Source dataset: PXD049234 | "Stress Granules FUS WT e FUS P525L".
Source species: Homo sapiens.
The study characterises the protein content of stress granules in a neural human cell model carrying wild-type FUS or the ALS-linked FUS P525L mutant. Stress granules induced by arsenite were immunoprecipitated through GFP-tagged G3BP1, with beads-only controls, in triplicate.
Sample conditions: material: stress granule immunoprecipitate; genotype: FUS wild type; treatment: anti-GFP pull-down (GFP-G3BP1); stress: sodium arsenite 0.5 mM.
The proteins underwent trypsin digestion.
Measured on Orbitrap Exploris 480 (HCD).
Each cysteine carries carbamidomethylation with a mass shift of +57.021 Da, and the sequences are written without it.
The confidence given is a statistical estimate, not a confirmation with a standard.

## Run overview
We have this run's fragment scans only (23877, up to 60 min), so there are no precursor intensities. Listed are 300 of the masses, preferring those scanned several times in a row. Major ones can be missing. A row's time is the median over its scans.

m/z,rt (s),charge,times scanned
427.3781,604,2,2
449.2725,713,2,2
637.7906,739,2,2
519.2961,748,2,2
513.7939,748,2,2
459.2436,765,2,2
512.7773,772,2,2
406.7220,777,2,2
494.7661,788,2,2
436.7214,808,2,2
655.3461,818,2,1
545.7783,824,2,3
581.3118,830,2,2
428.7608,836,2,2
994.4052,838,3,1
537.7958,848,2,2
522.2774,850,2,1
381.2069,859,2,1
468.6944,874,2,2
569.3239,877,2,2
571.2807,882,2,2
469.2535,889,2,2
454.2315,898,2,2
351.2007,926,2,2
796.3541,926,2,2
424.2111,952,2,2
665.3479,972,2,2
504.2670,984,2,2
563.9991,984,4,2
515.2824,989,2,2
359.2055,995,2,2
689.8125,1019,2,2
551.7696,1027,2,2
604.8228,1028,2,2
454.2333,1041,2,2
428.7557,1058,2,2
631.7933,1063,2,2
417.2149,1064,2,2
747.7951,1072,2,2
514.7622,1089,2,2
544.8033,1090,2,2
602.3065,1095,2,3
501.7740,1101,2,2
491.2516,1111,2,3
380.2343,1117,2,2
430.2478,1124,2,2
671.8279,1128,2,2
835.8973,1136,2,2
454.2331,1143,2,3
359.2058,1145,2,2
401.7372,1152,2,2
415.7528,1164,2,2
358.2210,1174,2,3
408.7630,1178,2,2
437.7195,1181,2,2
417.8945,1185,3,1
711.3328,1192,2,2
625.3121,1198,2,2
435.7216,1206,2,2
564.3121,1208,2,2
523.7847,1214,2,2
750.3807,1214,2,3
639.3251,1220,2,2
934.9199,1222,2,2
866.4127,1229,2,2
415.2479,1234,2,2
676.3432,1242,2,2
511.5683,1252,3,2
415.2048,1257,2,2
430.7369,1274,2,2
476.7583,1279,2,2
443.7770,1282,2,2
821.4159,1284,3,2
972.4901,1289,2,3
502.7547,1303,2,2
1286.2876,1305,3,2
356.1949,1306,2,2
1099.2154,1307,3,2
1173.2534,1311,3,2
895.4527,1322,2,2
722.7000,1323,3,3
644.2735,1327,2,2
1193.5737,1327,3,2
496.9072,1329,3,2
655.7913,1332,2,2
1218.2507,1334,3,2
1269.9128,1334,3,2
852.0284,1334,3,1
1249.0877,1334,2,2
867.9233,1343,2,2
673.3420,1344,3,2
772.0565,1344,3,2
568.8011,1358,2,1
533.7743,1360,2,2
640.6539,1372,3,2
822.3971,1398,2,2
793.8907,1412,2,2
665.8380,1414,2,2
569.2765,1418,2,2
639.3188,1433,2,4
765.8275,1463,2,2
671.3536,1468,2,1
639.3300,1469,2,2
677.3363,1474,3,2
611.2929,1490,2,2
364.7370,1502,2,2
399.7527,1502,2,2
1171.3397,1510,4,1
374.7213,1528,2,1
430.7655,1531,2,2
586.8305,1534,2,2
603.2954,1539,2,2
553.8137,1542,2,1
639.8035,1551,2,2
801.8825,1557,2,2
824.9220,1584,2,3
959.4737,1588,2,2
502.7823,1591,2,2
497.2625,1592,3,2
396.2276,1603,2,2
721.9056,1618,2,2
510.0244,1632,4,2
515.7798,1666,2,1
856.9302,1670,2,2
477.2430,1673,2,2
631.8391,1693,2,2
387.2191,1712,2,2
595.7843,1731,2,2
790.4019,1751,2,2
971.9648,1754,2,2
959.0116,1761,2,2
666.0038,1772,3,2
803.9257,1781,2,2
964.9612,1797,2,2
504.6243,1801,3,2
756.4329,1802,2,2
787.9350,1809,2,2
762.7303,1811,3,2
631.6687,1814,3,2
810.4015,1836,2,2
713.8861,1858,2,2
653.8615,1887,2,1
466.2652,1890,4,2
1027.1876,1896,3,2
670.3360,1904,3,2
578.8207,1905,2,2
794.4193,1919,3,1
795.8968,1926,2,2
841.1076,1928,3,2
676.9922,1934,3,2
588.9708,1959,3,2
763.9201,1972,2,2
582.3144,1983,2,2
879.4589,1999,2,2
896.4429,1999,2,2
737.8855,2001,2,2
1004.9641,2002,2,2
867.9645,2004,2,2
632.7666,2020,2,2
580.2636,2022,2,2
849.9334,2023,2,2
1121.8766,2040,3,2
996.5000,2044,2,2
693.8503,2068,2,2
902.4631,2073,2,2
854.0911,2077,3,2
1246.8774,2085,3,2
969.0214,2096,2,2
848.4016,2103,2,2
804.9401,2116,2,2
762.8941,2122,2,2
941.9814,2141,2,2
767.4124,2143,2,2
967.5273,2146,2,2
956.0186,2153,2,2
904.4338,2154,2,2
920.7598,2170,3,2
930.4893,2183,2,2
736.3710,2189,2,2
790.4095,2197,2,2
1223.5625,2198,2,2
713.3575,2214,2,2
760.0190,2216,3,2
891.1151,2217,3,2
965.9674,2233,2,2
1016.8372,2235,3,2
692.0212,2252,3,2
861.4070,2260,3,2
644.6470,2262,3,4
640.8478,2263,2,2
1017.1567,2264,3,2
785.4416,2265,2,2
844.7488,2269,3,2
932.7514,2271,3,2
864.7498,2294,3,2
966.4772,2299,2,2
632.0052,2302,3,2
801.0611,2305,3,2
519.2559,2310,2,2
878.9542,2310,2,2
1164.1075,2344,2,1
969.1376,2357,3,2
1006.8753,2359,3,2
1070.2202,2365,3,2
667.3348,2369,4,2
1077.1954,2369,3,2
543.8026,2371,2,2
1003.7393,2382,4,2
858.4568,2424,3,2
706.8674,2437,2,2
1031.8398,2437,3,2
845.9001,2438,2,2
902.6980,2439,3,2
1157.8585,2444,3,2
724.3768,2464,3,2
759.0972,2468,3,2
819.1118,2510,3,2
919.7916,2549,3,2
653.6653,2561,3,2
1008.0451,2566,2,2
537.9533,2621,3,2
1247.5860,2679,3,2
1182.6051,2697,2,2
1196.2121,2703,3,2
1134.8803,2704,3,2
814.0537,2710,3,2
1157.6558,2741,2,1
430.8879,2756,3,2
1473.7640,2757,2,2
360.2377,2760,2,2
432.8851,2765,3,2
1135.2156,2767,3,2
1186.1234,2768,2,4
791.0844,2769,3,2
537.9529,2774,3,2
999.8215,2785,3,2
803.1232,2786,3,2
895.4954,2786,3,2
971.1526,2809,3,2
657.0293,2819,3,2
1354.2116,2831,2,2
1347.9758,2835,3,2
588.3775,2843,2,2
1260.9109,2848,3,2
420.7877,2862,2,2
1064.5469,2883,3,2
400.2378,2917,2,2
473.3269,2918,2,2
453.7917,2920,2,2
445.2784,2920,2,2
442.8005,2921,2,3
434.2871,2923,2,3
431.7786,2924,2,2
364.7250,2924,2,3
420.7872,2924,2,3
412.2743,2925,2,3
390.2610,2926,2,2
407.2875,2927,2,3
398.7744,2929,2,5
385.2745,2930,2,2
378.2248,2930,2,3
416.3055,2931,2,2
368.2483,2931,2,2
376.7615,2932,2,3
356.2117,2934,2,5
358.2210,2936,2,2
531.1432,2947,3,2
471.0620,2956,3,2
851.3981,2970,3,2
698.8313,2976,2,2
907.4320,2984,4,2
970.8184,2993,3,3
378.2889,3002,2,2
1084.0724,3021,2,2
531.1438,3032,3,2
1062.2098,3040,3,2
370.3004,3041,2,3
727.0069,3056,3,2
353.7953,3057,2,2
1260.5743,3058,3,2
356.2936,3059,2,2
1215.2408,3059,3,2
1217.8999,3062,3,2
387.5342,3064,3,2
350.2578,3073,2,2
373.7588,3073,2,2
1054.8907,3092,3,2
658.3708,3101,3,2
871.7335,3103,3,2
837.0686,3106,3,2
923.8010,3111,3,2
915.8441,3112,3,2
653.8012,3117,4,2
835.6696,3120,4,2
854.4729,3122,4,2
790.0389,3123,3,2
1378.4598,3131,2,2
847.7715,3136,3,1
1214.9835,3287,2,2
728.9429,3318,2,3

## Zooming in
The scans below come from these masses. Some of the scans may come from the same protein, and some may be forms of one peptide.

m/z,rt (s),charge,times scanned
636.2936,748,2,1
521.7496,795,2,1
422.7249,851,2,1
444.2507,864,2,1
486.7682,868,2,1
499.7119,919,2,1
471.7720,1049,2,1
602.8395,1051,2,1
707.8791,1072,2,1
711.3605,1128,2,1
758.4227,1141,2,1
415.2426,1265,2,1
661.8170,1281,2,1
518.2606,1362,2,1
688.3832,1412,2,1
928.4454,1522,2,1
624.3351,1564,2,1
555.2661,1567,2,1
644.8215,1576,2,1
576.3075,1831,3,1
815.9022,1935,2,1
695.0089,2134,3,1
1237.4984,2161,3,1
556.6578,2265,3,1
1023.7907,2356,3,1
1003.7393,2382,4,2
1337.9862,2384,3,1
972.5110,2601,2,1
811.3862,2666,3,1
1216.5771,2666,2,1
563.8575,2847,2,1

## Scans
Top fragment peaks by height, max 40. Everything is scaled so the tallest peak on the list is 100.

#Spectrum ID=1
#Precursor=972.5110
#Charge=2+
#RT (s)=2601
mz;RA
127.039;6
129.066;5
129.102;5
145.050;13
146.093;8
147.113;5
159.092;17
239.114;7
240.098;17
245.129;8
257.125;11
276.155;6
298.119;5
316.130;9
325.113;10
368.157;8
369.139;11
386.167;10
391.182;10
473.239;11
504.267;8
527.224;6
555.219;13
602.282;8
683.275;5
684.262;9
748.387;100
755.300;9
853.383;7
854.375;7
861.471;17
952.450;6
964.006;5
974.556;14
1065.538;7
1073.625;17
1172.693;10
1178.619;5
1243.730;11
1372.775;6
Peak identities: y1 +K = 147.113, y2 +E = 276.155, y3 +D = 391.182, y4 +I = 504.267, y6 +PF = 748.387, y7 +I = 861.471, y8 +L = 974.556, y9 +V = 1073.625, y10 +V = 1172.693, y11 +A = 1243.730, y12 +E = 1372.775, b2 +QQ = 257.125, b3 +E = 386.167, y1-H2O = 129.102, b2-H2O = 239.114, b2-NH3 = 240.098, b3-H2O = 368.157, b3-NH3 = 369.139, b4-NH3 = 555.219, b5-H2O = 683.275, b5-NH3 = 684.262, b6-NH3 = 755.300, b7-H2O = 853.383, b7-NH3 = 854.375, b8-H2O = 952.450, b9-H2O = 1065.538, b10-H2O = 1178.619, int. PF = 245.129, int. EW-H2O = 298.119, int. EW = 316.130, int. PFID = 473.239, int. PFIDE = 602.282, Imm-W = 159.092
Best candidate: QQEWEAVVLIPFIDEK 99%
From: 5'-3' exoribonuclease 1 (XRN1, Q8IZH2)

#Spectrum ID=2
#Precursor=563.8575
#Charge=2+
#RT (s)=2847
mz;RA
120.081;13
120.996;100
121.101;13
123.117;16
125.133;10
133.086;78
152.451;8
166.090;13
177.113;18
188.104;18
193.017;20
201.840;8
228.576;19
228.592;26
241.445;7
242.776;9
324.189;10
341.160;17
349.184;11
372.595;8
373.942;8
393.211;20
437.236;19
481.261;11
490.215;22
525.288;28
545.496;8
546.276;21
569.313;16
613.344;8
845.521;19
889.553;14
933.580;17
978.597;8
Peak identities: no assignments
Best candidate: unknown

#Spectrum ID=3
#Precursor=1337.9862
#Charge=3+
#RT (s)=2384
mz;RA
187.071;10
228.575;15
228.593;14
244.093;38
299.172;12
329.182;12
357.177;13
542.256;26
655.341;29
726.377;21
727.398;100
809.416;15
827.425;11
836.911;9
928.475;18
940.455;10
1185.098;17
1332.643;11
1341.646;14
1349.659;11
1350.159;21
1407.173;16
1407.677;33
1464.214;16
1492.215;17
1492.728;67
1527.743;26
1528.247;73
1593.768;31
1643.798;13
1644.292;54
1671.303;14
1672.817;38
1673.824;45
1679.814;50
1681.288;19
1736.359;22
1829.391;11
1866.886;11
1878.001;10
Peak identities: y6 = 727.398, y8 +SN = 928.475, y15 = 1672.817, y15 2+ = 836.911, y17 +GH = 1866.886, y24 2+ = 1349.659, y25 2+ +D = 1407.173, y27 2+ +GI = 1492.215, y28 2+ +A = 1527.743, y30 2+ +TM = 1643.798, b2 +DA = 187.071, b3 +G = 244.093, b4 +L = 357.177, b6 +GQ = 542.256, b7 +L = 655.341, b8 +A = 726.377, b9 +T = 827.425, b9-H2O = 809.416, b10-H2O = 940.455, a4 = 329.182, int. LGQ = 299.172, y24 2+ iso1 = 1350.159, y25 2+ iso1 = 1407.677, y28 2+ iso1 = 1528.247, y15 iso1 = 1673.824
Best candidate: DAGLGQLATMAGIDQSDFQLLGHPQMTSTVSNPPKEEK 90%
From: Centrosomal protein of 78 kDa (CEP78, Q5JTW2)

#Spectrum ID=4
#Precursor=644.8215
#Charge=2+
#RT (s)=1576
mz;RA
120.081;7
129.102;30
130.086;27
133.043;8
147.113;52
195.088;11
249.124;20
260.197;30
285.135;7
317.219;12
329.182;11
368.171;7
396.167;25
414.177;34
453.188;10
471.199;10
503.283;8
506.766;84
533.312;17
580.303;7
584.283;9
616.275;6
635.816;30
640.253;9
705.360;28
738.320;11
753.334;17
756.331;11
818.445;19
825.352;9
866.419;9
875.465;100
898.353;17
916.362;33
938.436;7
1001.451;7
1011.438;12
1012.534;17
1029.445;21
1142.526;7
Peak identities: y1 +K = 147.113, y2 +I = 260.197, y4 +CI = 533.312, y6 +GD = 705.360, y7 +L = 818.445, y8 +G = 875.465, y9 +H = 1012.534, y9 2+ = 506.766, y10 2+ +F = 580.303, b3 +EFH = 414.177, b4 +G = 471.199, b5 +L = 584.283, b7 +GD = 756.331, b8 +C = 916.362, b9 +I = 1029.445, b10 +I = 1142.526, y1-H2O = 129.102, y1-NH3 = 130.086, b3-H2O = 396.167, b4-H2O = 453.188, b7-H2O = 738.320, b8-H2O = 898.353, b9-H2O = 1011.438, a2 = 249.124, a9 = 1001.451, precursor-H2O 2+ = 635.816, int. HG = 195.088, int. FH = 285.135, Imm-F = 120.081, Imm-C(cam) = 133.043
Best candidate: EFHGLGDCIIK 99%
From: ADP/ATP translocase 1 (SLC25A4, P12235)

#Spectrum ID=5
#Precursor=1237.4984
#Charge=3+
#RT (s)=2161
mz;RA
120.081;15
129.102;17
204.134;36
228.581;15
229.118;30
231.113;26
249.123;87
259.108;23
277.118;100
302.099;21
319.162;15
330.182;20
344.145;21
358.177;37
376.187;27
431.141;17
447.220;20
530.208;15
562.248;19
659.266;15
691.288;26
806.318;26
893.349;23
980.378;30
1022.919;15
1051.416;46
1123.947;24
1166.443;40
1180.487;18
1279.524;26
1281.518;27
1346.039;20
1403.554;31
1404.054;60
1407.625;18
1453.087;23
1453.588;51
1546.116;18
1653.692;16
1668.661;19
Peak identities: y2 +GK = 204.134, y3 +D = 319.162, y4 +Q = 447.220, y5 +D = 562.248, y6 +E = 691.288, y8 +SD = 893.349, y9 +S = 980.378, y10 +A = 1051.416, y11 +D = 1166.443, y12 +L = 1279.524, y13 +K = 1407.625, y15 +MD = 1653.692, y18 2+ +FED = 1022.919, y20 2+ +SD = 1123.947, y21 2+ +I = 1180.487, y23 2+ +SD = 1281.518, y24 2+ +E = 1346.039, y25 2+ +D = 1403.554, y28 2+ +GEV = 1546.116, b2 +EF = 277.118, b3 +V = 376.187, b7 = 806.318, b26 2+ = 1453.087, y1-H2O = 129.102, b2-H2O = 259.108, b3-H2O = 358.177, b6-H2O = 659.266, a2 = 249.123, int. VE = 229.118, int. EDG = 302.099, int. VED = 344.145, int. EDGE = 431.141, Imm-F = 120.081, y25 2+ iso1 = 1404.054, b26 2+ iso1 = 1453.588
Best candidate: EFVEDGEVDESDISDFEDMDKLDASSDEDQDGK 99%
From: Protein MAK16 homolog (MAK16, Q9BXY0)

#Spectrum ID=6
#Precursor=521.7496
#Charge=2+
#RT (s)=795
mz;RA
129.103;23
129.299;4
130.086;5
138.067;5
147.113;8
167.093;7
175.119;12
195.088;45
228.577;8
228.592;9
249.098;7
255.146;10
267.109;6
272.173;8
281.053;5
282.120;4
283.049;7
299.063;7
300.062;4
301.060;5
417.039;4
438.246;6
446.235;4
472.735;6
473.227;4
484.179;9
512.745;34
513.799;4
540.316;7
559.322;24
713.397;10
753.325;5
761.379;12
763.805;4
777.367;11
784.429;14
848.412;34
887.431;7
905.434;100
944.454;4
Peak identities: y1 +R = 175.119, y2 +P = 272.173, y4 +SS = 446.235, y5 +I = 559.322, y7 +SD = 761.379, y8 +S = 848.412, y9 +G = 905.434, b2 +HG = 195.088, b3 +S = 282.120, b5 +SD = 484.179, y2-NH3 = 255.146, y9-H2O = 887.431, b8-H2O = 753.325, a2 = 167.093, precursor-H2O 2+ = 512.745
Best candidate: HGSSDISSPR 99%
From: BUD13 homolog (BUD13, Q9BRD0)

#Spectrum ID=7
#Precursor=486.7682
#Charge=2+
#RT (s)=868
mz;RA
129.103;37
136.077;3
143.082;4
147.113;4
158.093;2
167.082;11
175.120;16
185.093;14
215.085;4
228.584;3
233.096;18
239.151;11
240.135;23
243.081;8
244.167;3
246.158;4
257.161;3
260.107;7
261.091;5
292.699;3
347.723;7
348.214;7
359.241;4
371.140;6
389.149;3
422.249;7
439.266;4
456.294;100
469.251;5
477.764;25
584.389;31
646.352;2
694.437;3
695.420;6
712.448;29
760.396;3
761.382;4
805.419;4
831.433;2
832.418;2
Peak identities: y1 +R = 175.120, y2 +A = 246.158, y3 +L = 359.241, y4 +P = 456.294, y5 +K = 584.389, y5 2+ = 292.699, y6 +Q = 712.448, y7 2+ +M = 422.249, b2 +EM = 261.091, b3 +Q = 389.149, y1-NH3 = 158.093, y4-NH3 = 439.266, y6-NH3 = 695.420, y6-NH3 2+ = 348.214, b2-H2O = 243.081, b3-H2O = 371.140, a2 = 233.096, precursor-H2O 2+ = 477.764, int. QK = 257.161, int. MQ = 260.107
Best candidate: EMQKPLAR 99%
From: BUD13 homolog (BUD13, Q9BRD0)

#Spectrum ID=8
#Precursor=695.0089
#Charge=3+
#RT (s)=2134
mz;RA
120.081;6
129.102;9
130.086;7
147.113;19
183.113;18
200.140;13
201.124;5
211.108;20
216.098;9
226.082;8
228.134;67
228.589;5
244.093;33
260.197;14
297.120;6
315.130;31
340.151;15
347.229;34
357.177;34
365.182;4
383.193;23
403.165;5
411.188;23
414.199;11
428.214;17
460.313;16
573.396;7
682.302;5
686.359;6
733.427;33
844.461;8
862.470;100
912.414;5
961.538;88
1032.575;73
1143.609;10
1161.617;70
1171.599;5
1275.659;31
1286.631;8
Peak identities: y1 +K = 147.113, y2 +L = 260.197, b2 +LS = 201.124, b11 2+ = 682.302, b15 2+ = 912.414, y1-H2O = 129.102, y1-NH3 = 130.086, b2-H2O = 183.113, Imm-F = 120.081
Best candidate: LSDFDREHFSEVFVDLK 90%
From: 5'-3' exoribonuclease 1 (XRN1, Q8IZH2)
Apparently also in the isolation window: INEAVECLLSLK, charge 2, m/z 694.88; its peaks: b2 = 228.134, y3 = 347.229, b3 = 357.177, b4 = 428.214, y4 = 460.313, y5 = 573.396, y6 = 733.427, y7 = 862.470, y8 = 961.538, y9 = 1032.575, y10 = 1161.617, y11 = 1275.659

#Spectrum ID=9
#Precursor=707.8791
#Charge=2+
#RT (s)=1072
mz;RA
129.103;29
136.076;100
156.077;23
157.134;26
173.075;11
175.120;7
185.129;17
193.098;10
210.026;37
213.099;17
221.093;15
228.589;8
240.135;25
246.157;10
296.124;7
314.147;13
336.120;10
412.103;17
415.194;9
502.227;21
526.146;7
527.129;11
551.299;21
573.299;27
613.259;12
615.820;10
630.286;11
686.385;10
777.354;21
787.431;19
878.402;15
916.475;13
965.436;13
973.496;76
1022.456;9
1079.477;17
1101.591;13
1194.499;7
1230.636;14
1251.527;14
Peak identities: y1 +R = 175.120, y2 +A = 246.157, y5 +PTE = 573.299, y6 +L = 686.385, y7 +T = 787.431, y8 +E = 916.475, y9 +G = 973.496, y10 +K = 1101.591, y10 2+ = 551.299, y11 +E = 1230.636, y11 2+ = 615.820, b2 +AI = 185.129, a2 = 157.134
Best candidate: AIEKGETLPTEAR 99%
From: 5'-3' exoribonuclease 1 (XRN1, Q8IZH2)

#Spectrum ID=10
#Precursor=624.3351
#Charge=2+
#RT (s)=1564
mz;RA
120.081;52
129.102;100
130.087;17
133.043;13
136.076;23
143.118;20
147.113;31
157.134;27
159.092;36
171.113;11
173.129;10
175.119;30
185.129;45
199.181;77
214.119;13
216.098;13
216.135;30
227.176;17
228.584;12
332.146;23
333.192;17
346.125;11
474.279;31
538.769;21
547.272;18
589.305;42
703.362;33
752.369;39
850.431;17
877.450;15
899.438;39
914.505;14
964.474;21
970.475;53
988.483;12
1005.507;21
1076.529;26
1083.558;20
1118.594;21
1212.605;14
Peak identities: y3 +PSE = 332.146, y5 +SK = 547.272, y7 +GV = 703.362, y8 +F = 850.431, y9 +N = 964.474, b2 +LA = 185.129, a2 = 157.134, Imm-F = 120.081
Best candidate: LAVNFGVSKPSE 99%
From: 5'-3' exoribonuclease 1 (XRN1, Q8IZH2)

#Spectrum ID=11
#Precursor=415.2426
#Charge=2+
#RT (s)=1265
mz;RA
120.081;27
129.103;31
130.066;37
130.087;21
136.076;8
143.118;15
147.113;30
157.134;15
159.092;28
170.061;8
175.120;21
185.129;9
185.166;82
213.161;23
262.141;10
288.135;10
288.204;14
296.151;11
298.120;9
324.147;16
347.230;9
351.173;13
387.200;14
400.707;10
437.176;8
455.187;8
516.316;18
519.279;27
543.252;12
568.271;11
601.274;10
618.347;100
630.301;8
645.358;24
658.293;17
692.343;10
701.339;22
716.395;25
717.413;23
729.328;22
Peak identities: y1 +R = 175.120, y2 +L = 288.204, y4 +VE = 516.316, y5 +E = 645.358, y6 +A = 716.395, b2 +LA = 185.129, a2 = 157.134
Best candidate: LAEVELR 98%
From: Kinesin-like protein KIFC3 (KIFC3, Q9BVG8)

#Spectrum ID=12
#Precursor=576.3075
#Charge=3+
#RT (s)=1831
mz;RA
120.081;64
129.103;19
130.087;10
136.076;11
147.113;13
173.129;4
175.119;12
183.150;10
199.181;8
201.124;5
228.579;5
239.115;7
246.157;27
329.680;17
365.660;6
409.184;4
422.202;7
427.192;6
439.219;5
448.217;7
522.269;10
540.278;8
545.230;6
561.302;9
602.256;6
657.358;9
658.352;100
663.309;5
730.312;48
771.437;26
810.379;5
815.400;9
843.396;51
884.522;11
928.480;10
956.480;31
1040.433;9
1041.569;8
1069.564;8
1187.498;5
Peak identities: y1 +R = 175.119, y2 +A = 246.157, y4 +SD = 448.217, y5 +L = 561.302, y6 +P = 658.352, y6 2+ = 329.680, y7 +L = 771.437, y8 +L = 884.522, b5 = 545.230, b6 +G = 602.256, b7 +Q = 730.312, b7 2+ = 365.660, b8 +L = 843.396, b8 2+ = 422.202, b9 +L = 956.480, b10 +L = 1069.564, a8 = 815.400, a9 = 928.480, a10 = 1041.569, int. LS-CO = 173.129, int. LS = 201.124
Best candidate: RDDGTGQLLLPLSDAR 99%
From: Plectin (PLEC, Q15149)

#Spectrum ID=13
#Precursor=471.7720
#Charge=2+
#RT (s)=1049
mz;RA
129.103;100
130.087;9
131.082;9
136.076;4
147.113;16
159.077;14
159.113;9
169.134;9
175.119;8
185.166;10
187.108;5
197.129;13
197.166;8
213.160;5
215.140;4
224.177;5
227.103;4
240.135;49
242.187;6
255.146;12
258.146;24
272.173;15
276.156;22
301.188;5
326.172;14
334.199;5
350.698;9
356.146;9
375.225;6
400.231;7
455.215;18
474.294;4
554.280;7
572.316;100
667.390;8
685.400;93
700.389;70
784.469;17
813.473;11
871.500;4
Peak identities: y1 +R = 175.119, y2 +P = 272.173, y3 +Q = 400.231, y5 +TA = 572.316, y6 +L = 685.400, y7 +V = 784.469, y8 +S = 871.500, b2 +AS = 159.077, b3 +V = 258.146, y2-NH3 = 255.146, y6-H2O = 667.390, y6-H2O 2+ = 334.199, b3-H2O = 240.135, a2 = 131.082, int. SV-CO = 159.113, int. VL-CO = 185.166, int. SV = 187.108, int. LT-H2O = 197.129, int. VL = 213.160, int. LT = 215.140
Best candidate: ASVLTAQPR 99%
From: Elongation factor 2 (EEF2, P13639)

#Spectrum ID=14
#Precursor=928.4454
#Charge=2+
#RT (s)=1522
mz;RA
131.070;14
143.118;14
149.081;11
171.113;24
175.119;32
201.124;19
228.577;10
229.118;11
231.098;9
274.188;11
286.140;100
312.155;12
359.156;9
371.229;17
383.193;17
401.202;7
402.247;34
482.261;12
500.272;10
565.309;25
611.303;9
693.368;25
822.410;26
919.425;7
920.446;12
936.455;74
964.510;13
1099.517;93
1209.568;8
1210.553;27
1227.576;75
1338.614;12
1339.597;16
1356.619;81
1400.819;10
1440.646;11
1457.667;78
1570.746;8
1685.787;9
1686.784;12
Peak identities: y1 +R = 175.119, y2 +V = 274.188, y4 +GA = 402.247, y5 +Y = 565.309, y6 +Q = 693.368, y7 +E = 822.410, y8 +N = 936.455, y9 +Y = 1099.517, y10 +Q = 1227.576, y11 +E = 1356.619, y12 +T = 1457.667, y13 +L = 1570.746, y14 +D = 1685.787, b2 +VA = 171.113, b3 +D = 286.140, b5 +LT = 500.272, y10-H2O = 1209.568, y10-NH3 = 1210.553, y11-H2O = 1338.614, y11-NH3 = 1339.597, y12-NH3 = 1440.646, b5-H2O = 482.261, b6-H2O = 611.303, a2 = 143.118, int. DL-CO = 201.124, int. DL = 229.118, int. TE = 231.098, int. TEQ = 359.156, int. ADLT = 401.202, y14 iso1 = 1686.784
Best candidate: VADLTEQYNEQYGAVR 99%
From: RNA-binding protein 4 (RBM4, Q9BWF3)

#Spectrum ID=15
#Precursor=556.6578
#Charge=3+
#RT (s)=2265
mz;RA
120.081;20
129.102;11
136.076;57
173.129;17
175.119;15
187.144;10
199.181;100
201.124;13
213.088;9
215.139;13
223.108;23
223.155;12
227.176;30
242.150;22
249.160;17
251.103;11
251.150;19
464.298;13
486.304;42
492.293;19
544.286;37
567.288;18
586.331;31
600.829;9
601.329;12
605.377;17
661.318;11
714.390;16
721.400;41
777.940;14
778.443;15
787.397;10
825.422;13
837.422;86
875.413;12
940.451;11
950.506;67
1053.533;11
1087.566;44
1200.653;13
Peak identities: y1 +R = 175.119, y5 = 567.288, y8 +GNV = 837.422, y9 +L = 950.506, y10 +H = 1087.566, y10 2+ = 544.286, y11 +L = 1200.653, y11 2+ = 600.829, y14 2+ +AGI = 721.400, y15 2+ +L = 777.940, b2 +IL = 227.176, a2 = 199.181, int. LH-CO = 223.155, int. LAG = 242.150, int. LH = 251.150, Imm-F = 120.081, y11 2+ iso1 = 601.329, y15 2+ iso1 = 778.443
Best candidate: ILAGILHLGNVGFTSR 99%
From: Unconventional myosin-Va (MYO5A, Q9Y4I1)

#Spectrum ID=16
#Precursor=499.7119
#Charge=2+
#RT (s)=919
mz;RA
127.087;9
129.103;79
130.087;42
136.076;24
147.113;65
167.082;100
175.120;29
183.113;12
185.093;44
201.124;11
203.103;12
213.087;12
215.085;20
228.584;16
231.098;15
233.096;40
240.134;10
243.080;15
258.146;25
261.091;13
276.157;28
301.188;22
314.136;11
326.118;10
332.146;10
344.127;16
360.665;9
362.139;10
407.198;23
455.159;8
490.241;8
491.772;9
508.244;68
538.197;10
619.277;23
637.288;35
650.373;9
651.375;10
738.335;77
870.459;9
Peak identities: y1 +K = 147.113, y2 +E = 276.157, y3 +M = 407.198, y4 +T = 508.244, y5 +E = 637.288, y6 +T = 738.335, b2 +EM = 261.091, b3 +T = 362.139, y1-H2O = 129.103, y1-NH3 = 130.087, y2-H2O = 258.146, y5-H2O = 619.277, y6-H2O 2+ = 360.665, b2-H2O = 243.080, b3-H2O = 344.127, a2 = 233.096, int. TE-CO = 203.103, int. TE-H2O = 213.087, int. TE = 231.098, int. TET-H2O = 314.136, int. TET = 332.146
Best candidate: EMTETMEK 99%
From: Unconventional myosin-Va (MYO5A, Q9Y4I1)

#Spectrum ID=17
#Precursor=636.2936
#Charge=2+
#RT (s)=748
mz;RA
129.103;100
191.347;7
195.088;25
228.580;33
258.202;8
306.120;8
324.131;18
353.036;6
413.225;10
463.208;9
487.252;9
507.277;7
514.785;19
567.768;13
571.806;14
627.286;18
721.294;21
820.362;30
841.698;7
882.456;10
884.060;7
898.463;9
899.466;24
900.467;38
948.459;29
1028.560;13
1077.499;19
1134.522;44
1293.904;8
Peak identities: y3 +CQR = 463.208, y5 +EE = 721.294, y6 +V = 820.362, y7 +K = 948.459, y8 +E = 1077.499, y9 +G = 1134.522, y9 2+ = 567.768, b2 +HG = 195.088, b3 +E = 324.131, b3-H2O = 306.120, precursor-H2O 2+ = 627.286
Best candidate: HGEKVEECQR 99%
From: Plectin (PLEC, Q15149)

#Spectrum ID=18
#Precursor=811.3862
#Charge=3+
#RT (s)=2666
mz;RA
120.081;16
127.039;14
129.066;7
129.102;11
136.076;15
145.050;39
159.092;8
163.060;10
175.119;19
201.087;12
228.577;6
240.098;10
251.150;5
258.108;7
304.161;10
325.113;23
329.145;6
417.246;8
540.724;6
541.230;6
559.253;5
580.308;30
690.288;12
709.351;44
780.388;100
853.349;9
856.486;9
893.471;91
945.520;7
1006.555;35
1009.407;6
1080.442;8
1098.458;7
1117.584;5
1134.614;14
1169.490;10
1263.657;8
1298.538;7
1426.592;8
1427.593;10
Peak identities: y1 +R = 175.119, y2 +E = 304.161, y3 +L = 417.246, y4 +Y = 580.308, y5 +E = 709.351, y6 +A = 780.388, y7 +L = 893.471, y8 +L = 1006.555, y9 +Q = 1134.614, y10 +E = 1263.657, b5 = 559.253, b6 +M = 690.288, b7 +Y = 853.349, b10 +SSA = 1098.458, b11 +A = 1169.490, b12 +E = 1298.538, b13 +Q = 1426.592, y9-NH3 = 1117.584, b9-H2O = 1009.407, b10-H2O = 1080.442, a2 = 129.102, int. AE = 201.087, int. EQ-H2O = 240.098, int. EQ = 258.108, int. AEQ = 329.145, Imm-Y = 136.076, Imm-W = 159.092, b13 iso1 = 1427.593
Best candidate: VGSEWMYSSAAEQLLAEYLER 99%
From: 5'-3' exoribonuclease 1 (XRN1, Q8IZH2)

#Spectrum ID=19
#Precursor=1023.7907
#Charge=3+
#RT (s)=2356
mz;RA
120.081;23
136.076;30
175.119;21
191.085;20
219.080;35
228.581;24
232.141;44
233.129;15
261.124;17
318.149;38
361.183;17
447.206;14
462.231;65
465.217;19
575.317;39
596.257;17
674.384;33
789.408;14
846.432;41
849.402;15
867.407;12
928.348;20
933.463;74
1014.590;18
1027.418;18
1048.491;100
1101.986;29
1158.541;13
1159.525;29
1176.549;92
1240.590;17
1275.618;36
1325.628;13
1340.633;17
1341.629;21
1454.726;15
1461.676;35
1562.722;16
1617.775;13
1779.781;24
Peak identities: y1 +R = 175.119, y2 +G = 232.141, y3 +E = 361.183, y4 +T = 462.231, y5 +I = 575.317, y6 +V = 674.384, y7 +D = 789.408, y8 +G = 846.432, y9 +S = 933.463, y10 +D = 1048.491, y11 +Q = 1176.549, y12 +V = 1275.618, y14 +GE = 1461.676, y15 +T = 1562.722, y17 +GC = 1779.781, y20 2+ +PYY = 1101.986, b2 +SM = 219.080, b3 +V = 318.149, b4 +F = 465.217, b5 +M = 596.257, b8 +LGT = 867.407, y11-H2O = 1158.541, y11-NH3 = 1159.525, b4-H2O = 447.206, b8-H2O = 849.402, a2 = 191.085, int. PY-CO = 233.129, int. PY = 261.124, Imm-F = 120.081, Imm-Y = 136.076
Best candidate: SMVFMLGTPYYGCTGEVQDSGDVITEGR 99%
From: 5'-3' exoribonuclease 1 (XRN1, Q8IZH2)

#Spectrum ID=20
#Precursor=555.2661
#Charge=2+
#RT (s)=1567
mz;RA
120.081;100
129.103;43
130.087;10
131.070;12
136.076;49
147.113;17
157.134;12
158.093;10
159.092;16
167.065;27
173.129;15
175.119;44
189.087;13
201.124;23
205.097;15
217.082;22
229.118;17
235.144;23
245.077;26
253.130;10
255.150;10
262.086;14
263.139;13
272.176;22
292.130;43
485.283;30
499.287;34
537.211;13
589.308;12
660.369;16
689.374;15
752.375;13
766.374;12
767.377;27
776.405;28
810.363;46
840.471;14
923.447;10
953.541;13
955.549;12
Peak identities: y1 +K = 147.113, y5 = 589.308, y6 +Y = 752.375, b2 +DE = 245.077, y1-H2O = 129.103, y1-NH3 = 130.087, a2 = 217.082, Imm-Y = 136.076, Imm-W = 159.092
Best candidate: DELYAQWGK 99%
From: BUD13 homolog (BUD13, Q9BRD0)

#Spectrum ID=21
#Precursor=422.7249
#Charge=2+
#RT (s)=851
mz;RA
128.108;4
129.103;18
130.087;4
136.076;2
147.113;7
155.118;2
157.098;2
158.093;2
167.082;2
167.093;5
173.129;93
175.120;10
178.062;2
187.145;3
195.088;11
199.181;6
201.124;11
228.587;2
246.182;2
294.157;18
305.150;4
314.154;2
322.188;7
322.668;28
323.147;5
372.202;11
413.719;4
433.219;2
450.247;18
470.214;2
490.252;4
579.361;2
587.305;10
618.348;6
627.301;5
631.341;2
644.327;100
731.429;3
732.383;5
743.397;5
Peak identities: y1 +R = 175.120, y2 +F = 322.188, y3 +Q = 450.247, y4 +H = 587.305, y4 2+ = 294.157, y5 +G = 644.327, y5 2+ = 322.668, y6 +V = 743.397, y6 2+ = 372.202, b2 +TV = 201.124, y1-NH3 = 158.093, y3-NH3 = 433.219, y5-NH3 = 627.301, y5-NH3 2+ = 314.154, a2 = 173.129, precursor-H2O 2+ = 413.719, int. VG-CO = 129.103, int. VG = 157.098, int. GH-CO = 167.093, int. GH = 195.088, int. GHQ = 323.147, int. GHQF = 470.214
Best candidate: TVGHQFR 99%
From: Unconventional myosin-Va (MYO5A, Q9Y4I1) (or a close relative)

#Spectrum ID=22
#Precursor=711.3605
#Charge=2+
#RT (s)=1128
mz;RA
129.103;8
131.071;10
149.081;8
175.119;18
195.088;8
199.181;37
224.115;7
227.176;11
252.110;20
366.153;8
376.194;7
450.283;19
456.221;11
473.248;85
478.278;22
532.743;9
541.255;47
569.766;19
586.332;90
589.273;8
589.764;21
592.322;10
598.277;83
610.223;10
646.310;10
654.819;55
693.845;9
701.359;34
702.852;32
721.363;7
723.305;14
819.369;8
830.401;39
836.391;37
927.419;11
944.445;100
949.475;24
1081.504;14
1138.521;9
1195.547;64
Peak identities: y1 +R = 175.119, y3 +SN = 376.194, y4 +P = 473.248, y5 +L = 586.332, y6 +D = 701.359, y7 +E = 830.401, y8 +N = 944.445, y9 +H = 1081.504, y9 2+ = 541.255, y10 +G = 1138.521, y10 2+ = 569.766, y11 +G = 1195.547, y11 2+ = 598.277, y12 2+ +L = 654.819, b2 +LL = 227.176, b5 +GGH = 478.278, b6 +N = 592.322, b7 +E = 721.363, b8 +D = 836.391, b9 +L = 949.475, y4-NH3 = 456.221, y8-NH3 = 927.419, y9-NH3 2+ = 532.743, y11-H2O 2+ = 589.273, y11-NH3 2+ = 589.764, y12-NH3 2+ = 646.310, b8-NH3 = 819.369, a2 = 199.181, a5 = 450.283, precursor-NH3 2+ = 702.852, int. GH = 195.088, int. HN-CO = 224.115, int. HN = 252.110, int. GGHN = 366.153
Best candidate: LLGGHNEDLPSNR 99%
From: BUD13 homolog (BUD13, Q9BRD0)

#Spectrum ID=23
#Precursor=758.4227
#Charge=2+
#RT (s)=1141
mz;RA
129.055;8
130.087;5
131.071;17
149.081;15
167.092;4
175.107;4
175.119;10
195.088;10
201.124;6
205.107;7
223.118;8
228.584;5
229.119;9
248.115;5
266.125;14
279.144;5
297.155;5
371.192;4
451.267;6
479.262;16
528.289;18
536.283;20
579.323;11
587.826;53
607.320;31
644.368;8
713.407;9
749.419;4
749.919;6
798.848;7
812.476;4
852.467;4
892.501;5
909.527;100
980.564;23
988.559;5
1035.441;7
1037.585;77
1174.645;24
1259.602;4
Peak identities: y1 +R = 175.119, y5 = 528.289, y7 +GK = 713.407, y8 +V = 812.476, y9 +P = 909.527, y10 +A = 980.564, y11 +G = 1037.585, y12 +H = 1174.645, y12 2+ = 587.826, y13 2+ +I = 644.368, b2 +DL = 229.119, b4 +IH = 479.262, b5 +G = 536.283, b6 +A = 607.320, b10 = 988.559, y9-NH3 = 892.501, a2 = 201.124, a4 = 451.267, a6 = 579.323, precursor-H2O 2+ = 749.419, int. HG-CO = 167.092, int. HG = 195.088, int. HGA = 266.125, precursor-H2O 2+ iso1 = 749.919
Best candidate: DLIHGAPVGKPAANR 99%
From: Structural maintenance of chromosomes protein 1A (SMC1A, Q14683)

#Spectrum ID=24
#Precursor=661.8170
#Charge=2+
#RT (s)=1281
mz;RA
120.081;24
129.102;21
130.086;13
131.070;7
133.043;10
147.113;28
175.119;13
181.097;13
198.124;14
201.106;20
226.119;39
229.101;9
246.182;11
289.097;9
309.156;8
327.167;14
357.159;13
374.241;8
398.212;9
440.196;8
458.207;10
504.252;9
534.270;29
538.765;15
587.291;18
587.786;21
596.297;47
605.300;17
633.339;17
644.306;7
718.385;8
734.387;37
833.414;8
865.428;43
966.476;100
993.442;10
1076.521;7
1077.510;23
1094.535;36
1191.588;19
Peak identities: y1 +K = 147.113, y2 +V = 246.182, y3 +Q = 374.241, y4 +C = 534.270, y5 +V = 633.339, y6 +T = 734.387, y7 +M = 865.428, y8 +T = 966.476, y9 +Q = 1094.535, y10 +P = 1191.588, y10 2+ = 596.297, b2 +MP = 229.101, b3 +Q = 357.159, b4 +T = 458.207, y1-H2O = 129.102, y1-NH3 = 130.086, y9-H2O = 1076.521, y9-NH3 = 1077.510, y9-H2O 2+ = 538.765, y10-H2O 2+ = 587.291, y10-NH3 2+ = 587.786, b4-H2O = 440.196, a2 = 201.106, int. PQ-CO = 198.124, int. PQ = 226.119, int. CQ = 289.097, int. PQT-H2O = 309.156, int. PQT = 327.167, Imm-C(cam) = 133.043
Best candidate: MPQTMTVCQVK 99%
From: 5'-3' exoribonuclease 1 (XRN1, Q8IZH2)

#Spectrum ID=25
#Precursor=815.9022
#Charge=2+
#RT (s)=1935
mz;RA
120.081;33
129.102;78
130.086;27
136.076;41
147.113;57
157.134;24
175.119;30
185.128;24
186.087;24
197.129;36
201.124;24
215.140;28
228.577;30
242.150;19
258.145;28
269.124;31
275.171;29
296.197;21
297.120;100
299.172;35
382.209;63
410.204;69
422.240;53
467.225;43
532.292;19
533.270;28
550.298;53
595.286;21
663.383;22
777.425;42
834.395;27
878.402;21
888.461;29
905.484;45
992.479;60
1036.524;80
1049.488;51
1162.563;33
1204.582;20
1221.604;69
Peak identities: y1 +K = 147.113, y2 +Q = 275.171, y3 +F = 422.240, y4 +Q = 550.298, y5 +I = 663.383, y6 +N = 777.425, y7 +Q = 905.484, y8 +M = 1036.524, y10 +GQ = 1221.604, b3 +[Gln->pyro-Glu]-QNA = 297.120, b4 +L = 410.204, b5 +G = 467.225, b6 +Q = 595.286, y1-H2O = 129.102, y1-NH3 = 130.086, y2-NH3 = 258.145, y4-H2O = 532.292, y4-NH3 = 533.270, y7-NH3 = 888.461, y10-NH3 = 1204.582, a3 = 269.124, a4 = 382.209, int. AL-CO = 157.134, int. AL = 185.128, int. NA = 186.087, int. IQ = 242.150, int. NAL = 299.172, Imm-F = 120.081
Best candidate: [Gln->pyro-Glu]-QNALGQMQNIQFQK 99%
From: Centrosomal protein of 78 kDa (CEP78, Q5JTW2)

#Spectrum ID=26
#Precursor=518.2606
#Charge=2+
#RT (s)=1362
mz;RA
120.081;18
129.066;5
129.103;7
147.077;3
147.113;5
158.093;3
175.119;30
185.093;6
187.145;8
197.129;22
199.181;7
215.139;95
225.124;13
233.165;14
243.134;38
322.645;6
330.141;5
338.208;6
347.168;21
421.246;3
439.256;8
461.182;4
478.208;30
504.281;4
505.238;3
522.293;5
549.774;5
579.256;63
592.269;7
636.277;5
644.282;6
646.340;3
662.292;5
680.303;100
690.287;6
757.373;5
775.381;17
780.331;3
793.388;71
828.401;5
Peak identities: y1 +R = 175.119, y3 +GD = 347.168, y4 +M = 478.208, y5 +T = 579.256, y6 +T = 680.303, y7 +L = 793.388, b2 +EL = 243.134, y1-NH3 = 158.093, y3-NH3 = 330.141, y4-NH3 = 461.182, y6-H2O = 662.292, y7-H2O = 775.381, b2-H2O = 225.124, b3-H2O = 338.208, b4-H2O = 439.256, a2 = 215.139
Best candidate: ELLTTMGDR 99%
From: Myosin regulatory light chain 12A (MYL12A, P19105) (or a close relative)

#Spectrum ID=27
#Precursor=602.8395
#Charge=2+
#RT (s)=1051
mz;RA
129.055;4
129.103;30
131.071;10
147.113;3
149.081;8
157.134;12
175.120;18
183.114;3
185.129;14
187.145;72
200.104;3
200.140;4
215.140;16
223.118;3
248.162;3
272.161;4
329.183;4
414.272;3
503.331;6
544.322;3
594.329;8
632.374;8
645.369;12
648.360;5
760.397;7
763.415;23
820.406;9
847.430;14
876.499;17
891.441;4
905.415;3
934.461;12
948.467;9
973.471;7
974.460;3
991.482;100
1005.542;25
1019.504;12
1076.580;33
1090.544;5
Peak identities: y1 +R = 175.120, y4 +SIK = 503.331, y5 +E = 632.374, y6 +M = 763.415, y7 +I = 876.499, y8 +E = 1005.542, y9 +A = 1076.580, b2 +KA = 200.140, b3 +E = 329.183, b2-NH3 = 183.114, precursor-NH3 2+ = 594.329
Best candidate: KAEIMESIKR 99%
From: Structural maintenance of chromosomes protein 1A (SMC1A, Q14683)

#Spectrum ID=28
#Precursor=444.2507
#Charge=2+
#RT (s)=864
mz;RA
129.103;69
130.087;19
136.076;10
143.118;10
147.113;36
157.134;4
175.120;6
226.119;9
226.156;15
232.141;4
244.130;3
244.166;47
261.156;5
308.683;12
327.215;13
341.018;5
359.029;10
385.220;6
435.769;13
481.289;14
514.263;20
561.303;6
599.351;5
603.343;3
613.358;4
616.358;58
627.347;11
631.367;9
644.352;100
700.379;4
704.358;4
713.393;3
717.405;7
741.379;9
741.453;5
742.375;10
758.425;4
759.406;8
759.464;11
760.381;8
Peak identities: y1 +K = 147.113, y2 +N = 261.156, b3 +RID = 385.220, b4 +E = 514.263, b5 +I = 627.347, y1-H2O = 129.103, y1-NH3 = 130.087, y2-NH3 = 244.130, a5 = 599.351
Best candidate: RIDEINK 70%
Apparently also in the isolation window: AVRPGYPK, charge 2, m/z 444.26; its peaks: y2 = 244.166, b3 = 327.215, b5 = 481.289, y5 = 561.303, b6 = 644.352, y6 = 717.405

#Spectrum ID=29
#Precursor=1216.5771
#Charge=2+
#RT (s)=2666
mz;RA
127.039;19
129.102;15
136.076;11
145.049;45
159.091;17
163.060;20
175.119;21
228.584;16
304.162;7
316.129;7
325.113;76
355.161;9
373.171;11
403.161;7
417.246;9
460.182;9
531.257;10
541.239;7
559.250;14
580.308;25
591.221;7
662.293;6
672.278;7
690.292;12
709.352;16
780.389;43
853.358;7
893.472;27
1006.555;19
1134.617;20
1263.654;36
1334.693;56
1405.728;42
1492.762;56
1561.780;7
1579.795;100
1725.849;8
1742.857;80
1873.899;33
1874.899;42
The same neutral mass as scan 18, at another charge and at about the same time. Recurring here: scan 18's y3, y4, y5, y6, y7, y8, y9 and y10.
Peak identities: y1 +R = 175.119, y2 +E = 304.162, y3 +L = 417.246, y4 +Y = 580.308, y5 +E = 709.352, y6 +A = 780.389, y7 +L = 893.472, y8 +L = 1006.555, y9 +Q = 1134.617, y10 +E = 1263.654, y11 +A = 1334.693, y12 +A = 1405.728, y13 +S = 1492.762, y14 +S = 1579.795, y15 +Y = 1742.857, y16 +M = 1873.899, b4 = 373.171, b5 +W = 559.250, b6 +M = 690.292, b7 +Y = 853.358, y14-H2O = 1561.780, b4-H2O = 355.161, b5-H2O = 541.239, b6-H2O = 672.278, a2 = 129.102, a5 = 531.257, a6 = 662.293, int. EW = 316.129, int. SEW = 403.161, int. GSEW = 460.182, Imm-Y = 136.076, Imm-W = 159.091, y16 iso1 = 1874.899
Best candidate: VGSEWMYSSAAEQLLAEYLER 99%
From: 5'-3' exoribonuclease 1 (XRN1, Q8IZH2)

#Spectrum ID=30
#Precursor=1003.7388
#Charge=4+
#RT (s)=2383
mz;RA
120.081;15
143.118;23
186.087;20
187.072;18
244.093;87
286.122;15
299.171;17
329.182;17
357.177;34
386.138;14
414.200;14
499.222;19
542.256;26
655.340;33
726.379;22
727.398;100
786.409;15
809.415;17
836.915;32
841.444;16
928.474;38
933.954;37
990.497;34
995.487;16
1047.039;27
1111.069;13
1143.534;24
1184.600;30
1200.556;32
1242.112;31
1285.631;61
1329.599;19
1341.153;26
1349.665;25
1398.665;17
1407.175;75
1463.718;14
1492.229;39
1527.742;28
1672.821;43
Same neutral mass as scan 3, in a different charge state and at about the same time. The peaks in common include scan 3's y6, y8, y15, y15 2+, y24 2+, y25 2+, y27 2+ and y28 2+.
Peak identities: y6 = 727.398, y7 +N = 841.444, y8 +S = 928.474, y15 = 1672.821, y15 2+ = 836.915, y17 2+ +GH = 933.954, y18 2+ +L = 990.497, y19 2+ +L = 1047.039, y20 2+ +Q = 1111.069, y21 2+ +F = 1184.600, y22 2+ +D = 1242.112, y23 2+ +S = 1285.631, y24 2+ +Q = 1349.665, y25 2+ +D = 1407.175, y26 2+ +I = 1463.718, y27 2+ +G = 1492.229, y28 2+ +A = 1527.742, b2 +DA = 187.072, b3 +G = 244.093, b4 +L = 357.177, b5 +G = 414.200, b6 +Q = 542.256, b7 +L = 655.340, b8 +A = 726.379, y24-NH3 2+ = 1341.153, y25-NH3 2+ = 1398.665, b9-H2O = 809.415, a4 = 329.182, int. GQ = 186.087, int. LGQ = 299.171, Imm-F = 120.081
Best candidate: DAGLGQLATMAGIDQSDFQLLGHPQMTSTVSNPPKEEK 99%
From: Centrosomal protein of 78 kDa (CEP78, Q5JTW2)

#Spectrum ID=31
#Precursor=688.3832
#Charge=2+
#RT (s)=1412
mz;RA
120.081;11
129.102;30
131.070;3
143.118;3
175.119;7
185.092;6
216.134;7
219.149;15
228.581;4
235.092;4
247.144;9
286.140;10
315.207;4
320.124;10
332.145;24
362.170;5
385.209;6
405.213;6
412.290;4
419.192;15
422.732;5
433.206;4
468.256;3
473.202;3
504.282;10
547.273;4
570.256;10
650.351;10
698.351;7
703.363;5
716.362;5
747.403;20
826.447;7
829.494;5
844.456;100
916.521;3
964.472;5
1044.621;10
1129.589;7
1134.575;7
Relative to scan 10, the neutral mass is about 128.10 Da heavier. Shared peaks include scan 10's y3, y5, y7 and y9.
Peak identities: y2 +SE = 235.092, y3 +P = 332.145, y5 +SK = 547.273, y7 +GV = 703.363, y9 +NF = 964.472, y11 +AV = 1134.575, b4 = 412.290, b8 = 829.494, b9 +S = 916.521, b10 +K = 1044.621, Imm-F = 120.081
Best candidate: KLAVNFGVSKPSE 99%
From: 5'-3' exoribonuclease 1 (XRN1, Q8IZH2)

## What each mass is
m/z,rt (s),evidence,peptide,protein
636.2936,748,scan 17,HGEKVEECQR,PLEC
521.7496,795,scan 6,HGSSDISSPR,BUD13
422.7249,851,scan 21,TVGHQFR,MYO5A (or a close relative)
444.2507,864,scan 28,RIDEINK (uncertain),-
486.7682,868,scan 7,EMQKPLAR,BUD13
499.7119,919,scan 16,EMTETMEK,MYO5A
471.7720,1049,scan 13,ASVLTAQPR,EEF2
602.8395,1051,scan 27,KAEIMESIKR,SMC1A
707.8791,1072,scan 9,AIEKGETLPTEAR,XRN1
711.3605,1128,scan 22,LLGGHNEDLPSNR,BUD13
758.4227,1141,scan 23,DLIHGAPVGKPAANR,SMC1A
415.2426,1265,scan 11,LAEVELR,KIFC3
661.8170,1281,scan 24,MPQTMTVCQVK,XRN1
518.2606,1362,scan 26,ELLTTMGDR,MYL12A (or a close relative)
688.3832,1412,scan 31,KLAVNFGVSKPSE,XRN1
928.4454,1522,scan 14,VADLTEQYNEQYGAVR,RBM4
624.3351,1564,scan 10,LAVNFGVSKPSE,XRN1
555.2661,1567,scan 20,DELYAQWGK,BUD13
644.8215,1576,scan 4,EFHGLGDCIIK,SLC25A4
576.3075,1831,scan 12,RDDGTGQLLLPLSDAR,PLEC
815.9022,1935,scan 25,[Gln->pyro-Glu]-QNALGQMQNIQFQK,CEP78
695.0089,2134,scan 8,LSDFDREHFSEVFVDLK,XRN1
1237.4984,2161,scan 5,EFVEDGEVDESDISDFEDMDKLDASSDEDQDGK,MAK16
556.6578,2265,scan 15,ILAGILHLGNVGFTSR,MYO5A
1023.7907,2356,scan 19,SMVFMLGTPYYGCTGEVQDSGDVITEGR,XRN1
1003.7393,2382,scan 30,DAGLGQLATMAGIDQSDFQLLGHPQMTSTVSNPPKEEK,CEP78
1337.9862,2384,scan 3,DAGLGQLATMAGIDQSDFQLLGHPQMTSTVSNPPKEEK,CEP78
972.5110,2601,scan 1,QQEWEAVVLIPFIDEK,XRN1
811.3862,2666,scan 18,VGSEWMYSSAAEQLLAEYLER,XRN1
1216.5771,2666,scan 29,VGSEWMYSSAAEQLLAEYLER,XRN1
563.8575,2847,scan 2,no label,-

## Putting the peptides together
- Scans 1, 8, 9, 10, 18, 19, 24, 29 and 31: 8 peptides of 5'-3' exoribonuclease 1 (XRN1, Q8IZH2). These scans cover residues 115-127, 343-359, 557-572, 857-884, 973-993, 1465-1475 and 1694-1706 of its 1706 residues.
- Scans 3, 25 and 30: 2 peptides of Centrosomal protein of 78 kDa (CEP78, Q5JTW2). These scans cover residues 540-577 and 589-602 of its 689 residues.
- Scans 6, 7, 20 and 22: 4 peptides of BUD13 homolog (BUD13, Q9BRD0). These scans cover residues 105-117, 233-242, 491-499 and 517-524 of its 619 residues.
- Scans 12 and 17: 2 peptides of Plectin (PLEC, Q15149). These scans cover residues 1398-1407 and 4003-4018 of its 4684 residues.
- Scans 15, 16 and 21: 3 peptides of Unconventional myosin-Va (MYO5A, Q9Y4I1). These scans cover residues 328-343, 634-640 and 1051-1058 of its 1855 residues. 1 of the peptides could also come from a close relative.
- Scans 23 and 27: 2 peptides of Structural maintenance of chromosomes protein 1A (SMC1A, Q14683). These scans cover residues 63-77 and 500-509 of its 1233 residues.